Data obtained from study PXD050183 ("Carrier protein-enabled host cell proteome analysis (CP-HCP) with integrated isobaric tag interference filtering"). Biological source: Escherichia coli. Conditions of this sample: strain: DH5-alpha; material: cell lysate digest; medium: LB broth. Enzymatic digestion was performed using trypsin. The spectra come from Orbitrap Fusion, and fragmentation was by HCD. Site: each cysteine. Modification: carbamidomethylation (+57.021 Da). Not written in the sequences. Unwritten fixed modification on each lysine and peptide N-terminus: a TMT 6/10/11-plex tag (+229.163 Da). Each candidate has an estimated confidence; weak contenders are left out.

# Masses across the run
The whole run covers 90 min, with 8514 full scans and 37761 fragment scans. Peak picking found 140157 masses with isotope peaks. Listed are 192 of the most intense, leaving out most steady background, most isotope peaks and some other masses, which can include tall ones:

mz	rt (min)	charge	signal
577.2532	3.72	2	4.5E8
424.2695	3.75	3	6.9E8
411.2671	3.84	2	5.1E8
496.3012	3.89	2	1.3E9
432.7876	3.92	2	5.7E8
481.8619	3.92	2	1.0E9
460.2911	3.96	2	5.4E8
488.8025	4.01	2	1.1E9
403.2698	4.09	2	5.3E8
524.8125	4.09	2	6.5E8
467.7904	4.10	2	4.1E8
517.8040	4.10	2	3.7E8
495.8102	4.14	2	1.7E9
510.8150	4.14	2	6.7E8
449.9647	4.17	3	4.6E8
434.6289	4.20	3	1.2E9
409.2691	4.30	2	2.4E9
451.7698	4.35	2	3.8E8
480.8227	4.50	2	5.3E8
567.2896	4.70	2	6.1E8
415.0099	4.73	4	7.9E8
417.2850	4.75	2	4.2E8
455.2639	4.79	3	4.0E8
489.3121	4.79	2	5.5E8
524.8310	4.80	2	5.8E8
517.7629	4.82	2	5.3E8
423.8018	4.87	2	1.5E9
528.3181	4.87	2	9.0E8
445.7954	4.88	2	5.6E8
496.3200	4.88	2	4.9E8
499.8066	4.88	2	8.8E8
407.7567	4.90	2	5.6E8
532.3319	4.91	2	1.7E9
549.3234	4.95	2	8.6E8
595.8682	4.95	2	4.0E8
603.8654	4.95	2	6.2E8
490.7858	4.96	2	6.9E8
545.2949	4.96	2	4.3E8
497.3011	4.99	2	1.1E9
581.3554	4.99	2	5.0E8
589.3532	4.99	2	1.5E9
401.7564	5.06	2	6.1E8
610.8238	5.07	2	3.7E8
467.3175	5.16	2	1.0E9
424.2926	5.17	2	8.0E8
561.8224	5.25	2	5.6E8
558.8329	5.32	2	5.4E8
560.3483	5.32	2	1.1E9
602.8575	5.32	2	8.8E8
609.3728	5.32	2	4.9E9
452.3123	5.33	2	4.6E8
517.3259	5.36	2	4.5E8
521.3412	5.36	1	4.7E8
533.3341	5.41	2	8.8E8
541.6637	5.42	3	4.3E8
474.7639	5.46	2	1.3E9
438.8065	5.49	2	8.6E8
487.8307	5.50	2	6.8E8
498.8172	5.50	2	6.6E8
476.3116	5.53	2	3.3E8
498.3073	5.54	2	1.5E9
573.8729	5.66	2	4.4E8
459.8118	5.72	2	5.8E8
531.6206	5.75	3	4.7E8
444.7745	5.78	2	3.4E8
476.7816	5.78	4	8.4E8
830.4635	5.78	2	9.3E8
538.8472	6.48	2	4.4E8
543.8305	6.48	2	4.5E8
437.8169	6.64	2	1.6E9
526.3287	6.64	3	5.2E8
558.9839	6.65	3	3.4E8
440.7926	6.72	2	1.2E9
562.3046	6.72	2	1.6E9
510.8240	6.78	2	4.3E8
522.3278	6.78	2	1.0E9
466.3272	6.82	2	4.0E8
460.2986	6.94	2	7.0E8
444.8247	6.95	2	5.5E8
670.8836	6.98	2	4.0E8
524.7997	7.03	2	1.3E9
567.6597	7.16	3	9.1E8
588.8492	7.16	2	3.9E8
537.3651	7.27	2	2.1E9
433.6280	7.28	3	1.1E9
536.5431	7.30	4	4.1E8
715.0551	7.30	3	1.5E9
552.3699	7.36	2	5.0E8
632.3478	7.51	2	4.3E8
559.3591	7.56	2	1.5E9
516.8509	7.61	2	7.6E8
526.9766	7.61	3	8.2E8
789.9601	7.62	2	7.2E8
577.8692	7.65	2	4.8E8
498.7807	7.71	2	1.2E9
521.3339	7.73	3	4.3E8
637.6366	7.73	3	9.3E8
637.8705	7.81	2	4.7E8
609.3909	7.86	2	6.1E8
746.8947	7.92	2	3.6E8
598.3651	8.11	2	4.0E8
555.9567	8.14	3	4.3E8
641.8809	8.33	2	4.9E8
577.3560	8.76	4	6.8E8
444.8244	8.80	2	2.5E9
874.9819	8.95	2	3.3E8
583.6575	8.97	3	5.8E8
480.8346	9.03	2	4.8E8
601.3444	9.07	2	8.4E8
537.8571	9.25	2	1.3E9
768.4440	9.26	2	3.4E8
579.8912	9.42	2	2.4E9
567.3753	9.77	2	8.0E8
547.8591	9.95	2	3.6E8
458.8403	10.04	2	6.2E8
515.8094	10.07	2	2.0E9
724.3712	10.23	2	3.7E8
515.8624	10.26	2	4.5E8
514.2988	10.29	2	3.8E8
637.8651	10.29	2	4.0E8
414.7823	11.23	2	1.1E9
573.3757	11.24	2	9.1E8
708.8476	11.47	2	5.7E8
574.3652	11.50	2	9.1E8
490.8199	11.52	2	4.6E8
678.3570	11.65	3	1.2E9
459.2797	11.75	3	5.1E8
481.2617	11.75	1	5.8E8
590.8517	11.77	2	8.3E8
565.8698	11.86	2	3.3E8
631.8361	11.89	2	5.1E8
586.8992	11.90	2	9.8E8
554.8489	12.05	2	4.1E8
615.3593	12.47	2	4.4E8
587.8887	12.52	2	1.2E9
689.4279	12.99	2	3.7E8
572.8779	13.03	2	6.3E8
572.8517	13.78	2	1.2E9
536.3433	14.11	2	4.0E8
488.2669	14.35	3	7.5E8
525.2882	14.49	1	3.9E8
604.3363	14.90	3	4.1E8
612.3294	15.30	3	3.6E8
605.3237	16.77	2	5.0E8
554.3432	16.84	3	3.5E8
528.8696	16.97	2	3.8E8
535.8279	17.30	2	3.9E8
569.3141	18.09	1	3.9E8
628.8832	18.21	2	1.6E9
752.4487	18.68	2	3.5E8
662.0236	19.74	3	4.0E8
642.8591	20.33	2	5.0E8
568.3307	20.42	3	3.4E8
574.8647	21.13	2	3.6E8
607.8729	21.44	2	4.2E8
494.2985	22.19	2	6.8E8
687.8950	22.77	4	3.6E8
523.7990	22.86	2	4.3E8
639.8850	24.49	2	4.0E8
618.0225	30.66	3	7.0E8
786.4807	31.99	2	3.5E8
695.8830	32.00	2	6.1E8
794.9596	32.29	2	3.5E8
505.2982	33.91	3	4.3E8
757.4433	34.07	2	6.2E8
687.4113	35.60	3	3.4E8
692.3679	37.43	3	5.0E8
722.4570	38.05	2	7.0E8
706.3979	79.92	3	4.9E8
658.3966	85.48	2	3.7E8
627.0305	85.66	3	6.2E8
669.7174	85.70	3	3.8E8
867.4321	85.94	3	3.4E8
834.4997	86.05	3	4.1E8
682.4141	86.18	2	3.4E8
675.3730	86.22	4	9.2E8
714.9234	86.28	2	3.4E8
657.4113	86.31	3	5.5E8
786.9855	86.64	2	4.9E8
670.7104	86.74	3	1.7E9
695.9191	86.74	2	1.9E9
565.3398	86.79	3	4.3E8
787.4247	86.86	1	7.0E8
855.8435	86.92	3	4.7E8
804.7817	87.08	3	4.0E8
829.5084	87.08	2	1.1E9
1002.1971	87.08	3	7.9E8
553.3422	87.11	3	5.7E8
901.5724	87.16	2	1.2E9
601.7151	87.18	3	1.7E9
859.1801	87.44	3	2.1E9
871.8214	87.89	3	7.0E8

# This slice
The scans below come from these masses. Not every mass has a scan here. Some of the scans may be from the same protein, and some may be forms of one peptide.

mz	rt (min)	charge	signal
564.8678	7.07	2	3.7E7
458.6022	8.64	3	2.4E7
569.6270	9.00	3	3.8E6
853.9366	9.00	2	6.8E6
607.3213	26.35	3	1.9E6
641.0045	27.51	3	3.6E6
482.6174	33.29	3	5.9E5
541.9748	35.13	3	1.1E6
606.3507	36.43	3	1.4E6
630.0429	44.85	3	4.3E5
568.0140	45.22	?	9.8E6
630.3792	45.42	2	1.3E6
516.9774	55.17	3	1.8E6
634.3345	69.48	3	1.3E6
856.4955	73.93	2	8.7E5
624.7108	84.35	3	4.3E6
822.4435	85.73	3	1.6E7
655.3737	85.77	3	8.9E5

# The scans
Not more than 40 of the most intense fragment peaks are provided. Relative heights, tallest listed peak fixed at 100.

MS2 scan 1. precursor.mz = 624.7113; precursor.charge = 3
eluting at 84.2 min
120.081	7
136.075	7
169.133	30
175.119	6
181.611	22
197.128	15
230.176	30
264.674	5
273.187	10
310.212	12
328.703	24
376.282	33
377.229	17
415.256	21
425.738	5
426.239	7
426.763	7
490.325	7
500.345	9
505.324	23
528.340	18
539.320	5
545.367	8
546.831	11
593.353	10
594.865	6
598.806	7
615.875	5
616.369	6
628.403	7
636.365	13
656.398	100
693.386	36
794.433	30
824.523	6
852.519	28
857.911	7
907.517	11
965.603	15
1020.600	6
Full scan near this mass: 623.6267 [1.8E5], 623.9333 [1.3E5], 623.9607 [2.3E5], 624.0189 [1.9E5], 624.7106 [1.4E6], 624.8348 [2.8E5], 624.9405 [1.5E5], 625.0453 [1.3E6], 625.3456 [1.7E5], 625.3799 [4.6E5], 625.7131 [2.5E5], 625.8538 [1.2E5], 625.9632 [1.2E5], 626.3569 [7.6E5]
Sequence: ANLQPVLITGMEK [0.99]
Protein: Thioredoxin reductase (trxB, P0A9P5)
Assigned peaks: PV-CO internal = 169.133; PV internal = 197.128; PVL internal = 310.212; y1+ = 376.282; b2+ = 415.256; a3+ = 500.345; y2+ = 505.324; b3+ = 528.340; a4+ = 628.403; y3+ = 636.365; b4+ = 656.398; y4+ = 693.386; y5+ = 794.433; a6+ = 824.523; b6+ = 852.519; y6+ = 907.517; b7+ = 965.603; y7+ = 1020.600

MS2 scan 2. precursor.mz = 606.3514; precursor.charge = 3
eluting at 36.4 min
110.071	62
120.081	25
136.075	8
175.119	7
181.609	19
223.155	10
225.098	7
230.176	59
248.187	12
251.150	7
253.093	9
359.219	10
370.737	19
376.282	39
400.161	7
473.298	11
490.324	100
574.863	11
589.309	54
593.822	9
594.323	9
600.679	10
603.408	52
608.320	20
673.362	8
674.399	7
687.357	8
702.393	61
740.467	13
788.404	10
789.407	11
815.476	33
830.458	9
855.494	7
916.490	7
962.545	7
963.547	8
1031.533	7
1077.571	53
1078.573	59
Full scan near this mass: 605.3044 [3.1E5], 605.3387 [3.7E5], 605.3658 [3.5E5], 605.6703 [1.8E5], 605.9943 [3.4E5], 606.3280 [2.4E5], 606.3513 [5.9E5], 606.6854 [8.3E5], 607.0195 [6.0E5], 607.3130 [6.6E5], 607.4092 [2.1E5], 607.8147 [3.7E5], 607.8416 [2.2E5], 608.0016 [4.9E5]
Sequence: ETEIIFDHINK [0.99]
Protein: Thioredoxin reductase (trxB, P0A9P5)
Assigned peaks: imm. H = 110.071; imm. F = 120.081; HI-CO internal = 223.155; DH-CO internal = 225.098; HI internal = 251.150; DH internal = 253.093; b1+ = 359.219; y4++ = 370.737; y1+ = 376.282; FDH internal = 400.161; y2-NH3+ = 473.298; y2+ = 490.324; b3+ = 589.309; precursor-NH3+++ = 600.679; y3+ = 603.408; a4+ = 674.399; b4+ = 702.393; y4+ = 740.467; b5+ = 815.476; y5+ = 855.494; b6+ = 962.545; b6+ 13C = 963.547; b7+ = 1077.571; b7+ 13C = 1078.573

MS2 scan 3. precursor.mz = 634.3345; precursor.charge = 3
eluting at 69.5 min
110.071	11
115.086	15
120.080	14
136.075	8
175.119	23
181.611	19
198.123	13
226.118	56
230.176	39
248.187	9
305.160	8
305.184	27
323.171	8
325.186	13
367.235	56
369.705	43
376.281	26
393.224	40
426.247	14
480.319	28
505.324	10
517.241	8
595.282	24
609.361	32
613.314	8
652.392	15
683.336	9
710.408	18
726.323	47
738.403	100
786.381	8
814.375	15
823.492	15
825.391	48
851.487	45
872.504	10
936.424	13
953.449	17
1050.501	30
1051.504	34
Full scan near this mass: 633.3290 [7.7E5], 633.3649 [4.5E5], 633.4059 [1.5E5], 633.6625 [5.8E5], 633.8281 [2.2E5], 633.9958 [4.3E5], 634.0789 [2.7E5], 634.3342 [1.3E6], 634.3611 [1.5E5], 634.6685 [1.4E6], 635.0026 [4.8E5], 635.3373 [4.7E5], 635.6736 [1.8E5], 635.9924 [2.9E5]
Sequence: HIEELPQVMSDAFR [0.99]
Protein: Acetolactate synthase isozyme 1 large subunit (ilvB, P08142)
Assigned peaks: imm. H = 110.071; imm. F = 120.080; y1+ = 175.119; PQ-CO internal = 198.123; PQ internal = 226.118; y2-NH3+ = 305.160; b3++ = 305.184; PQV internal = 325.186; b1+ = 367.235; b4++ = 369.705; y3+ = 393.224; b5++ = 426.247; b2+ = 480.319; y9-NH3++ = 517.241; y5+ = 595.282; b3+ = 609.361; a4+ = 710.408; y6+ = 726.323; b4+ = 738.403; a5+ = 823.492; y7+ = 825.391; b5+ = 851.487; y8-NH3+ = 936.424; y8+ = 953.449; y9+ = 1050.501; y9+ 13C = 1051.504

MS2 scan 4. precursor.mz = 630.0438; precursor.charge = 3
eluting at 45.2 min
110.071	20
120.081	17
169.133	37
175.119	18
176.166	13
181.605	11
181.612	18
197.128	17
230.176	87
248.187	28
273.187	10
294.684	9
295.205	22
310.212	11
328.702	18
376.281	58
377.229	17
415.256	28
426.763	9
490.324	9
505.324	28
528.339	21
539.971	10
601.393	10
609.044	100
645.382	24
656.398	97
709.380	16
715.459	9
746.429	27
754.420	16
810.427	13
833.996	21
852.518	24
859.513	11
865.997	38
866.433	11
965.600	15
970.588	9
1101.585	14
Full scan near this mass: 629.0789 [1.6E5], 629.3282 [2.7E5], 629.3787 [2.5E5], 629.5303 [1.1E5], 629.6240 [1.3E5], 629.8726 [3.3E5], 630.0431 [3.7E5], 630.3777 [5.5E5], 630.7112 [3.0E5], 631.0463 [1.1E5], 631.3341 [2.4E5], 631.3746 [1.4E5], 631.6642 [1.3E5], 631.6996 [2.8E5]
Compared with scan 1, this peptide measures about 16.00 Da heavier. Recurring here: scan 1's b2+, b3+, b4+, b6+, b7+, y1+ and y2+. Moved by the same mass: that scan's y4+ to 709.380, y5+ to 810.427.
Sequence: ANLQPVLITGM[Oxidation]EK [0.99]
Protein: Thioredoxin reductase (trxB, P0A9P5)
Assigned peaks: PVL internal = 310.212; y1+ = 376.281; b2+ = 415.256; y2+ = 505.324; b3+ = 528.339; y4-CH4SO+ = 645.382; b4+ = 656.398; y4+ = 709.380; y5-CH4SO+ = 746.429; y5+ = 810.427; b6+ = 852.518; y6-CH4SO+ = 859.513; b7+ = 965.600

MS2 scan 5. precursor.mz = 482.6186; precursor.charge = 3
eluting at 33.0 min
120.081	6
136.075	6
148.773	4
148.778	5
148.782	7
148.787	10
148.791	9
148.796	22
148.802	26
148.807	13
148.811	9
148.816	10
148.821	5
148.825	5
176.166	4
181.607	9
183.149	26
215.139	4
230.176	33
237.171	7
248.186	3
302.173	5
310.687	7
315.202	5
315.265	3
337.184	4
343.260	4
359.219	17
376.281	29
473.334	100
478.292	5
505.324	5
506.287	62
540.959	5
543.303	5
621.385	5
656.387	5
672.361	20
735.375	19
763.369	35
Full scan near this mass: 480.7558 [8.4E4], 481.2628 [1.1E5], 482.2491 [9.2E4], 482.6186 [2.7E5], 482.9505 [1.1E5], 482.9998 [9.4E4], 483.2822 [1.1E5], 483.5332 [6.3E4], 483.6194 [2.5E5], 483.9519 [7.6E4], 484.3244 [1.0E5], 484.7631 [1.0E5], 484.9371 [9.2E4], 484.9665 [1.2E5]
Sequence: EFPCPIPK [0.95]
Protein: Acetolactate synthase isozyme 1 large subunit (ilvB, P08142)
Assigned peaks: imm. F = 120.081; y2++ = 237.171; b1+ = 359.219; y1+ = 376.281; y2+ = 473.334; a2+ = 478.292; b2+ = 506.287; a4+ = 735.375; b4+ = 763.369

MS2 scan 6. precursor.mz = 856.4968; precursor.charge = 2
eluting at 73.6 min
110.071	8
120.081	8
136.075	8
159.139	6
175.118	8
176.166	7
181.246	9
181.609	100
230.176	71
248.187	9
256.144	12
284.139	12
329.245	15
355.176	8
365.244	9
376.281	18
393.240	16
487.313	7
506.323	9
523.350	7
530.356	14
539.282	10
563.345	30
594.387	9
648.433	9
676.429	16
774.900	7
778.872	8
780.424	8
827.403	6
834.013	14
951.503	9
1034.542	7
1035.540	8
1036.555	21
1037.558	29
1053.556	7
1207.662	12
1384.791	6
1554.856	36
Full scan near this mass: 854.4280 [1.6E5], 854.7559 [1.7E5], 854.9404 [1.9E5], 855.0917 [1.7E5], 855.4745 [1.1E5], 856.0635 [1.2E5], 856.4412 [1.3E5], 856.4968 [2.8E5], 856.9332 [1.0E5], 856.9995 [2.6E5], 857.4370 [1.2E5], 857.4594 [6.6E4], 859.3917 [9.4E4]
Sequence: YLGLPSEEAFK [0.99]
Protein: Thioredoxin reductase (trxB, P0A9P5)
Assigned peaks: imm. F = 120.081; imm. Y = 136.075; a1+ = 365.244; y1+ = 376.281; b1+ = 393.240; b2+ = 506.323; y2+ = 523.350; b3+ = 563.345; y3+ = 594.387; a4+ = 648.433; b4+ = 676.429; y7+ = 1036.555

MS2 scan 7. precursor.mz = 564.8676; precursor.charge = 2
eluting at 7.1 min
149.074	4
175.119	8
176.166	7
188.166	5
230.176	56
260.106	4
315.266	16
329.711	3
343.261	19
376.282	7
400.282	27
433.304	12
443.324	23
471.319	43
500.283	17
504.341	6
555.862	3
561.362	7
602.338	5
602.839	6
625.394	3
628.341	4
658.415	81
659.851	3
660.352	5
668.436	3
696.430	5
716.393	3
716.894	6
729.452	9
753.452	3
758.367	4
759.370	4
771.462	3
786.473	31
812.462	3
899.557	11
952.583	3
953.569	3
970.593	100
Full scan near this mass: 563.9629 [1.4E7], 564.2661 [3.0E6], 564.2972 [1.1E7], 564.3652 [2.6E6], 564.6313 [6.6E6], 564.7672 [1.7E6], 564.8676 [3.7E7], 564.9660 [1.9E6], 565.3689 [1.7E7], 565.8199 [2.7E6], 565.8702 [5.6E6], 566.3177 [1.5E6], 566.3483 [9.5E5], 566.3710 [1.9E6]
Sequence: no reliable match

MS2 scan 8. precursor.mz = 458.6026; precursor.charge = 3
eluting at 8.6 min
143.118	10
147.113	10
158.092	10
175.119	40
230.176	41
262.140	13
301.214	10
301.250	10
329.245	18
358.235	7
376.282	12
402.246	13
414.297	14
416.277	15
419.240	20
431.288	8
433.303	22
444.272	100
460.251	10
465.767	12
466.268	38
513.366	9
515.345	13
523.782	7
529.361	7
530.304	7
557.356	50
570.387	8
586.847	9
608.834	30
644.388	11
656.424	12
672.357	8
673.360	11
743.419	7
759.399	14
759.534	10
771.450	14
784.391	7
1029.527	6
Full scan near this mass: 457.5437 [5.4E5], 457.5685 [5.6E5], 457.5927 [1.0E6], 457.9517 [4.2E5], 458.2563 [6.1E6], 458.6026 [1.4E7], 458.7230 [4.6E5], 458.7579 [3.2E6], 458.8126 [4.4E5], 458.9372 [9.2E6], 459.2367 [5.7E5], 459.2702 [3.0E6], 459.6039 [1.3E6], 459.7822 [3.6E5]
Sequence: VDLQNRPFR [0.95]
Protein: Thioredoxin reductase (trxB, P0A9P5)
Assigned peaks: y1-NH3+ = 158.092; y1+ = 175.119; a1+ = 301.250; b1+ = 329.245; a2+ = 416.277; y3+ = 419.240; b2+ = 444.272; y7++ = 465.767; a3+ = 529.361; b3+ = 557.356; y5-NH3+ = 672.357

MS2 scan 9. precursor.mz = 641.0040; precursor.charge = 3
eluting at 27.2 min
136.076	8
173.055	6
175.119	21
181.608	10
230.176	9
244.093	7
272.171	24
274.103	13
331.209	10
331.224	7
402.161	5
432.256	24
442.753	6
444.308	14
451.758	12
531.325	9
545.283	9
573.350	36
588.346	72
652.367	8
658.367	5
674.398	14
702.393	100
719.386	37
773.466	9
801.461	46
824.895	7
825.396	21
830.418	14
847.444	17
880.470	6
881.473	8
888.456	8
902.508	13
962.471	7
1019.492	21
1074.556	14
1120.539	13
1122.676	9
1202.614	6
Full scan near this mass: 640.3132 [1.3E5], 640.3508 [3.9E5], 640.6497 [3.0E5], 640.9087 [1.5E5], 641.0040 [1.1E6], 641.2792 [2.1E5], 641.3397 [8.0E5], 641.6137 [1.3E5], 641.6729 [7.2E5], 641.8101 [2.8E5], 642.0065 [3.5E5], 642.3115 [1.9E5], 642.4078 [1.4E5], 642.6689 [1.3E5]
Sequence: TLEEVTGDQMGVTGVR [0.99]
Protein: Thioredoxin reductase (trxB, P0A9P5)
Assigned peaks: GD internal = 173.055; y1+ = 175.119; DQ internal = 244.093; TGD internal = 274.103; y3+ = 331.209; TGDQ internal = 402.161; y4+ = 432.256; y5+ = 531.325; b3+ = 573.350; y6+ = 588.346; b4+ = 702.393; y7+ = 719.386; b5+ = 801.461; y8-NH3+ = 830.418; y8+ = 847.444; b6+ = 902.508; y9+ = 962.471; y10+ = 1019.492; b8+ = 1074.556; y11+ = 1120.539; b9+ = 1202.614

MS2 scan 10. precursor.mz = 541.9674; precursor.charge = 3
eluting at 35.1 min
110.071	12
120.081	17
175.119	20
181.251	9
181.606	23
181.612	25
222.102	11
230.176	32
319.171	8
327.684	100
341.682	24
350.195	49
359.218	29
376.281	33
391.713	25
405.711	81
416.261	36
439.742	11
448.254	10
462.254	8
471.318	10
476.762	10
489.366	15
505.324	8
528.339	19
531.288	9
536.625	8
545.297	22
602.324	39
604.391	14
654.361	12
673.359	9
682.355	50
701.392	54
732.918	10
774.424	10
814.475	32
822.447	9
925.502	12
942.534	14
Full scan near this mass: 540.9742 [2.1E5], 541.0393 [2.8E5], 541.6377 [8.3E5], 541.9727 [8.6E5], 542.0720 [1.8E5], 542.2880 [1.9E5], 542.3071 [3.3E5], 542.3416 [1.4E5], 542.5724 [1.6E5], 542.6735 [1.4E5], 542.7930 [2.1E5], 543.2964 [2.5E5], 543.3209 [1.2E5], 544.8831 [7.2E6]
Sequence: EWHQLVADLQR [0.99]
Protein: Acetolactate synthase isozyme 1 large subunit (ilvB, P08142)
Assigned peaks: imm. H = 110.071; y1+ = 175.119; b3++ = 341.682; b1+ = 359.218; b4++ = 405.711; y3+ = 416.261; b5++ = 462.254; y4+ = 531.288; b2+ = 545.297; y5+ = 602.324; a3+ = 654.361; b3+ = 682.355; y6+ = 701.392; y7+ = 814.475; y8-NH3+ = 925.502; y8+ = 942.534

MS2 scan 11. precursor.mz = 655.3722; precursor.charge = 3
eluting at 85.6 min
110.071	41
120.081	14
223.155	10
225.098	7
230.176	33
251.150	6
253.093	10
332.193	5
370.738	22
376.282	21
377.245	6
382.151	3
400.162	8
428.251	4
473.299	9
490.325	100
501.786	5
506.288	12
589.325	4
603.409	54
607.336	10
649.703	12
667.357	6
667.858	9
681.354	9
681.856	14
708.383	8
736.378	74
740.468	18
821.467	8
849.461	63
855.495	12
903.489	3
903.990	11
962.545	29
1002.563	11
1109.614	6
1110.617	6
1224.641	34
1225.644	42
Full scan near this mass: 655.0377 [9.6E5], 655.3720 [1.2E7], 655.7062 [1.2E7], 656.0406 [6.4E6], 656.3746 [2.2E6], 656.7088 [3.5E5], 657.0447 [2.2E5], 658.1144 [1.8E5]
Compared with scan 2, this peptide measures about 147.06 Da heavier. The peaks in common include scan 2's y1+, y2+, y3+, y4+, y4++ and y5+. Shifted by that mass: that scan's b1+ to 506.288 (b2+ here), b3+ to 736.378 (b4+ here), b4+ to 849.461 (b5+ here), b5+ to 962.545 (b6+ here), b6+ to 1109.614 (b7+ here).
Sequence: FETEIIFDHINK [0.99]
Protein: Thioredoxin reductase (trxB, P0A9P5)
Assigned peaks: imm. H = 110.071; imm. F = 120.081; HI-CO internal = 223.155; DH-CO internal = 225.098; HI internal = 251.150; DH internal = 253.093; y4++ = 370.738; y1+ = 376.282; b1+ = 377.245; FDH internal = 400.162; y5++ = 428.251; y2-NH3+ = 473.299; y2+ = 490.325; y6++ = 501.786; b2+ = 506.288; b3-H2O+ = 589.325; y3+ = 603.409; b3+ = 607.336; precursor-NH3+++ = 649.703; b9++ = 681.354; b9++ 13C = 681.856; a4+ = 708.383; b4+ = 736.378; y4+ = 740.468; a5+ = 821.467; b5+ = 849.461; y5+ = 855.495; b6+ = 962.545; y6+ = 1002.563; b7+ = 1109.614; b7+ 13C = 1110.617; b8+ = 1224.641; b8+ 13C = 1225.644

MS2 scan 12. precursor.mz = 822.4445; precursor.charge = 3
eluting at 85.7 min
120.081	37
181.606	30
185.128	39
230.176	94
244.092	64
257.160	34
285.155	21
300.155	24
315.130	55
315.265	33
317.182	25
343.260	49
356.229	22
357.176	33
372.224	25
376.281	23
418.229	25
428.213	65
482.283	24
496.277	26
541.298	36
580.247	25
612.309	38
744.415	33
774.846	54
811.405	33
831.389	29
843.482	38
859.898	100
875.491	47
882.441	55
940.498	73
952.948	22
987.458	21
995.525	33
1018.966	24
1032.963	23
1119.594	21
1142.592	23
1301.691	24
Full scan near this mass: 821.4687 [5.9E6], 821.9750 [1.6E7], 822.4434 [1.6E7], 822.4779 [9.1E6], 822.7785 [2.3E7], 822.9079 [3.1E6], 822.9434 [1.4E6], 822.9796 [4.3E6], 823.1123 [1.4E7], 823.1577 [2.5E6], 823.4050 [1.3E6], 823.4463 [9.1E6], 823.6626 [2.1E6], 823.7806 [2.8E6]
Sequence: DVQTAVFEIETQPAMAEK [0.90]
Protein: Acetolactate synthase isozyme 1 large subunit (ilvB, P08142)
Assigned peaks: imm. F = 120.081; y1+ = 376.281; b5+ = 744.415; b6+ = 843.482; y6+ = 875.491; b8+ = 1119.594

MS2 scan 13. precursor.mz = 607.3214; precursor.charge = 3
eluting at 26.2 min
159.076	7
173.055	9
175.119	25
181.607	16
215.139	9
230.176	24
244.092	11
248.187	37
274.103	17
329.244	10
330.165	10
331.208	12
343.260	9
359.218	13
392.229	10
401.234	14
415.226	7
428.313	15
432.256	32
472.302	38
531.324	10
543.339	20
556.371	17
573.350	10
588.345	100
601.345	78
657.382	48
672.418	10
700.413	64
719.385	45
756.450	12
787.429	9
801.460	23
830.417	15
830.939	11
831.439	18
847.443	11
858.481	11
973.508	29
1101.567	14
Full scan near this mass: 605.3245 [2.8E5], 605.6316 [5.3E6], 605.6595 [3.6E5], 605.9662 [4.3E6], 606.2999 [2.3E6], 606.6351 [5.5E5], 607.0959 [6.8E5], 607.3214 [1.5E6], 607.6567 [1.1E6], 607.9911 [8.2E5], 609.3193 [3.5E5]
Compared with scan 9, this peptide measures about 101.05 Da lighter. The peaks in common include scan 9's y1+, y3+, y4+, y5+, y6+, y7+ and y8+. Moved by the same mass: that scan's b3+ to 472.302 (b2+ here), b4+ to 601.345 (b3+ here), b5+ to 700.413 (b4+ here), b6+ to 801.460 (b5+ here), b8+ to 973.508 (b7+ here).
Sequence: LEEVTGDQMGVTGVR [0.99]
Protein: Thioredoxin reductase (trxB, P0A9P5)
Assigned peaks: TG internal = 159.076; GD internal = 173.055; y1+ = 175.119; DQ internal = 244.092; TGD internal = 274.103; EVT internal = 330.165; y3+ = 331.208; b1+ = 343.260; y4-NH3+ = 415.226; y4+ = 432.256; b2+ = 472.302; y5+ = 531.324; a3+ = 573.350; y6+ = 588.345; b3+ = 601.345; a4+ = 672.418; b4+ = 700.413; y7+ = 719.385; b5+ = 801.460; y8-NH3+ = 830.417; y8+ = 847.443; b6+ = 858.481; b7+ = 973.508; b8+ = 1101.567

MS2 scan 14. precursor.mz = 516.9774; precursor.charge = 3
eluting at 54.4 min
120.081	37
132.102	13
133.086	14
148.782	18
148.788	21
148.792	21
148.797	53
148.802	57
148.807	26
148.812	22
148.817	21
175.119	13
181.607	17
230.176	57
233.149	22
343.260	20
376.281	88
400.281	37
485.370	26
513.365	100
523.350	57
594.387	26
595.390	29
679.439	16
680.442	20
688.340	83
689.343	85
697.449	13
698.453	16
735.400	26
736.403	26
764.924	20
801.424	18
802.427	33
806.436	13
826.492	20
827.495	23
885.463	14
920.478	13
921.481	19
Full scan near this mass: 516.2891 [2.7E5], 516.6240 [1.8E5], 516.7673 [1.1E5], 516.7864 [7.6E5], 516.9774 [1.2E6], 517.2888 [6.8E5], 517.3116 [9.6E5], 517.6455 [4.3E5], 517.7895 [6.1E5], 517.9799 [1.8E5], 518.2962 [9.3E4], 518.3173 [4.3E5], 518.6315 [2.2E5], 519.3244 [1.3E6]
Against scan 6, this peptide measures about 163.07 Da lighter. Shared peaks include that scan's y1+, y2+ and y3+. Moved by the same mass: that scan's b2+ to 343.260 (b1+ here), b3+ to 400.281 (b2+ here), b4+ to 513.365 (b3+ here).
Sequence: LGLPSEEAFK [0.99]
Protein: Thioredoxin reductase (trxB, P0A9P5)
Assigned peaks: imm. F = 120.081; b1+ = 343.260; y1+ = 376.281; b2+ = 400.281; a3+ = 485.370; b3+ = 513.365; y2+ = 523.350; y3+ = 594.387; b5-H2O+ = 679.439; b5+ = 697.449; b6+ = 826.492; y6-H2O+ = 921.481

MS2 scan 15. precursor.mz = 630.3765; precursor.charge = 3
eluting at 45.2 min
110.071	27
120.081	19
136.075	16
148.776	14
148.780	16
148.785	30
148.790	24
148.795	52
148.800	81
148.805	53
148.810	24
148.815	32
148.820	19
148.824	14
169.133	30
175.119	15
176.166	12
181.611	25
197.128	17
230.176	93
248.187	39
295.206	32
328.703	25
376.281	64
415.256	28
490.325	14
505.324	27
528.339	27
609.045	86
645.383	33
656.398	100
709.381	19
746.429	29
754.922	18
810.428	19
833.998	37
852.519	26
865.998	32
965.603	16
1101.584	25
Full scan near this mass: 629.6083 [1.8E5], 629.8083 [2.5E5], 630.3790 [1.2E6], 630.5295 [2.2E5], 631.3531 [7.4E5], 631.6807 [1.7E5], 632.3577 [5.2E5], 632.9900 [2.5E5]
Sequence: ANLQPVLITGM[Oxidation]EK at M+1 [0.99]
Protein: Thioredoxin reductase (trxB, P0A9P5)
Assigned peaks: y1+ = 376.281; b2+ = 415.256; y2+ = 505.324; b3+ = 528.339; y4-CH4SO+ = 645.383; b4+ = 656.398; y4+ = 709.381; y5-CH4SO+ = 746.429; y5+ = 810.428; b6+ = 852.519; b7+ = 965.603

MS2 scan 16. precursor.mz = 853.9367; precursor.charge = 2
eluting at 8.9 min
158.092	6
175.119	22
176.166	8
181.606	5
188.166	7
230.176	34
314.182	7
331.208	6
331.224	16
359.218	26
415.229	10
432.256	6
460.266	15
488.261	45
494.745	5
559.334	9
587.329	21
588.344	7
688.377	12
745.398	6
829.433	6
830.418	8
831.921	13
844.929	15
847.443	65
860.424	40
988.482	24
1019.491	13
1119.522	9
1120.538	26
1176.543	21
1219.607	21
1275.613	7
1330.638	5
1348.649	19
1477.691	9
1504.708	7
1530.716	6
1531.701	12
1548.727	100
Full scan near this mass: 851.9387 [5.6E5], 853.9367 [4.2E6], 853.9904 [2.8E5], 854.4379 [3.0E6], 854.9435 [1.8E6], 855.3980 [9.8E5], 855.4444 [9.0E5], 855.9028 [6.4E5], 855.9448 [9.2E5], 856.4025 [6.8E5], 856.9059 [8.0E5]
Relative to scan 13, the neutral mass is about 113.08 Da lighter. The peaks in common include that scan's y1+, y3+, y4+, y6+ and y8+. Moved by the same mass: scan 13's b2+ to 359.218 (b1+ here), b3+ to 488.261 (b2+ here), b4+ to 587.329 (b3+ here), b5+ to 688.377 (b4+ here), b6+ to 745.398 (b5+ here).
Sequence: EEVTGDQMGVTGVR [0.99]
Protein: Thioredoxin reductase (trxB, P0A9P5)
Assigned peaks: y1-NH3+ = 158.092; y1+ = 175.119; y3-NH3+ = 314.182; y3+ = 331.208; a1+ = 331.224; b1+ = 359.218; y4-NH3+ = 415.229; y4+ = 432.256; a2+ = 460.266; b2+ = 488.261; a3+ = 559.334; b3+ = 587.329; y6+ = 588.344; b4+ = 688.377; b5+ = 745.398; y8-H2O+ = 829.433; y8-NH3+ = 830.418; precursor-H2O++ = 844.929; y8+ = 847.443; b6+ = 860.424; b7+ = 988.482; y10+ = 1019.491; b8+ = 1119.522; y11+ = 1120.538; b9+ = 1176.543; y12+ = 1219.607; b10+ = 1275.613; y13-H2O+ = 1330.638; y13+ = 1348.649

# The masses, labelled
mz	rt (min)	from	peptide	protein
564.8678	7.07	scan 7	unknown	-
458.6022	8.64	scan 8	VDLQNRPFR	trxB
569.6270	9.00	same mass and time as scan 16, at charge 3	EEVTGDQMGVTGVR	trxB
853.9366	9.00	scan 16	EEVTGDQMGVTGVR	trxB
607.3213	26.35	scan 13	LEEVTGDQMGVTGVR	trxB
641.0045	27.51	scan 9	TLEEVTGDQMGVTGVR	trxB
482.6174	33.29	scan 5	EFPCPIPK	ilvB
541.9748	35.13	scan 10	EWHQLVADLQR	ilvB
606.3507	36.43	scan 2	ETEIIFDHINK	trxB
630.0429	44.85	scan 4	ANLQPVLITGM[Oxidation]EK	trxB
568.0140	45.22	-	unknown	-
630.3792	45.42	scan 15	ANLQPVLITGM[Oxidation]EK at M+1	trxB
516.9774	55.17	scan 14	LGLPSEEAFK	trxB
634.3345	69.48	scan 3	HIEELPQVMSDAFR	ilvB
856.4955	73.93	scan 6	YLGLPSEEAFK	trxB
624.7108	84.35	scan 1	ANLQPVLITGMEK	trxB
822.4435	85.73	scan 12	DVQTAVFEIETQPAMAEK	ilvB
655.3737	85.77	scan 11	FETEIIFDHINK	trxB

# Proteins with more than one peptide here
- Scans 1, 2, 4, 6, 8, 9, 11, 13, 14, 15 and 16: 9 peptides of Thioredoxin reductase (trxB, P0A9P5). These scans cover residues 28-40, 76-96, 119-129 and 207-222 of its 321 residues.
- Scans 3, 5, 10 and 12: 4 peptides of Acetolactate synthase isozyme 1 large subunit (ilvB, P08142). These scans cover residues 143-156, 173-190 and 345-363 of its 562 residues.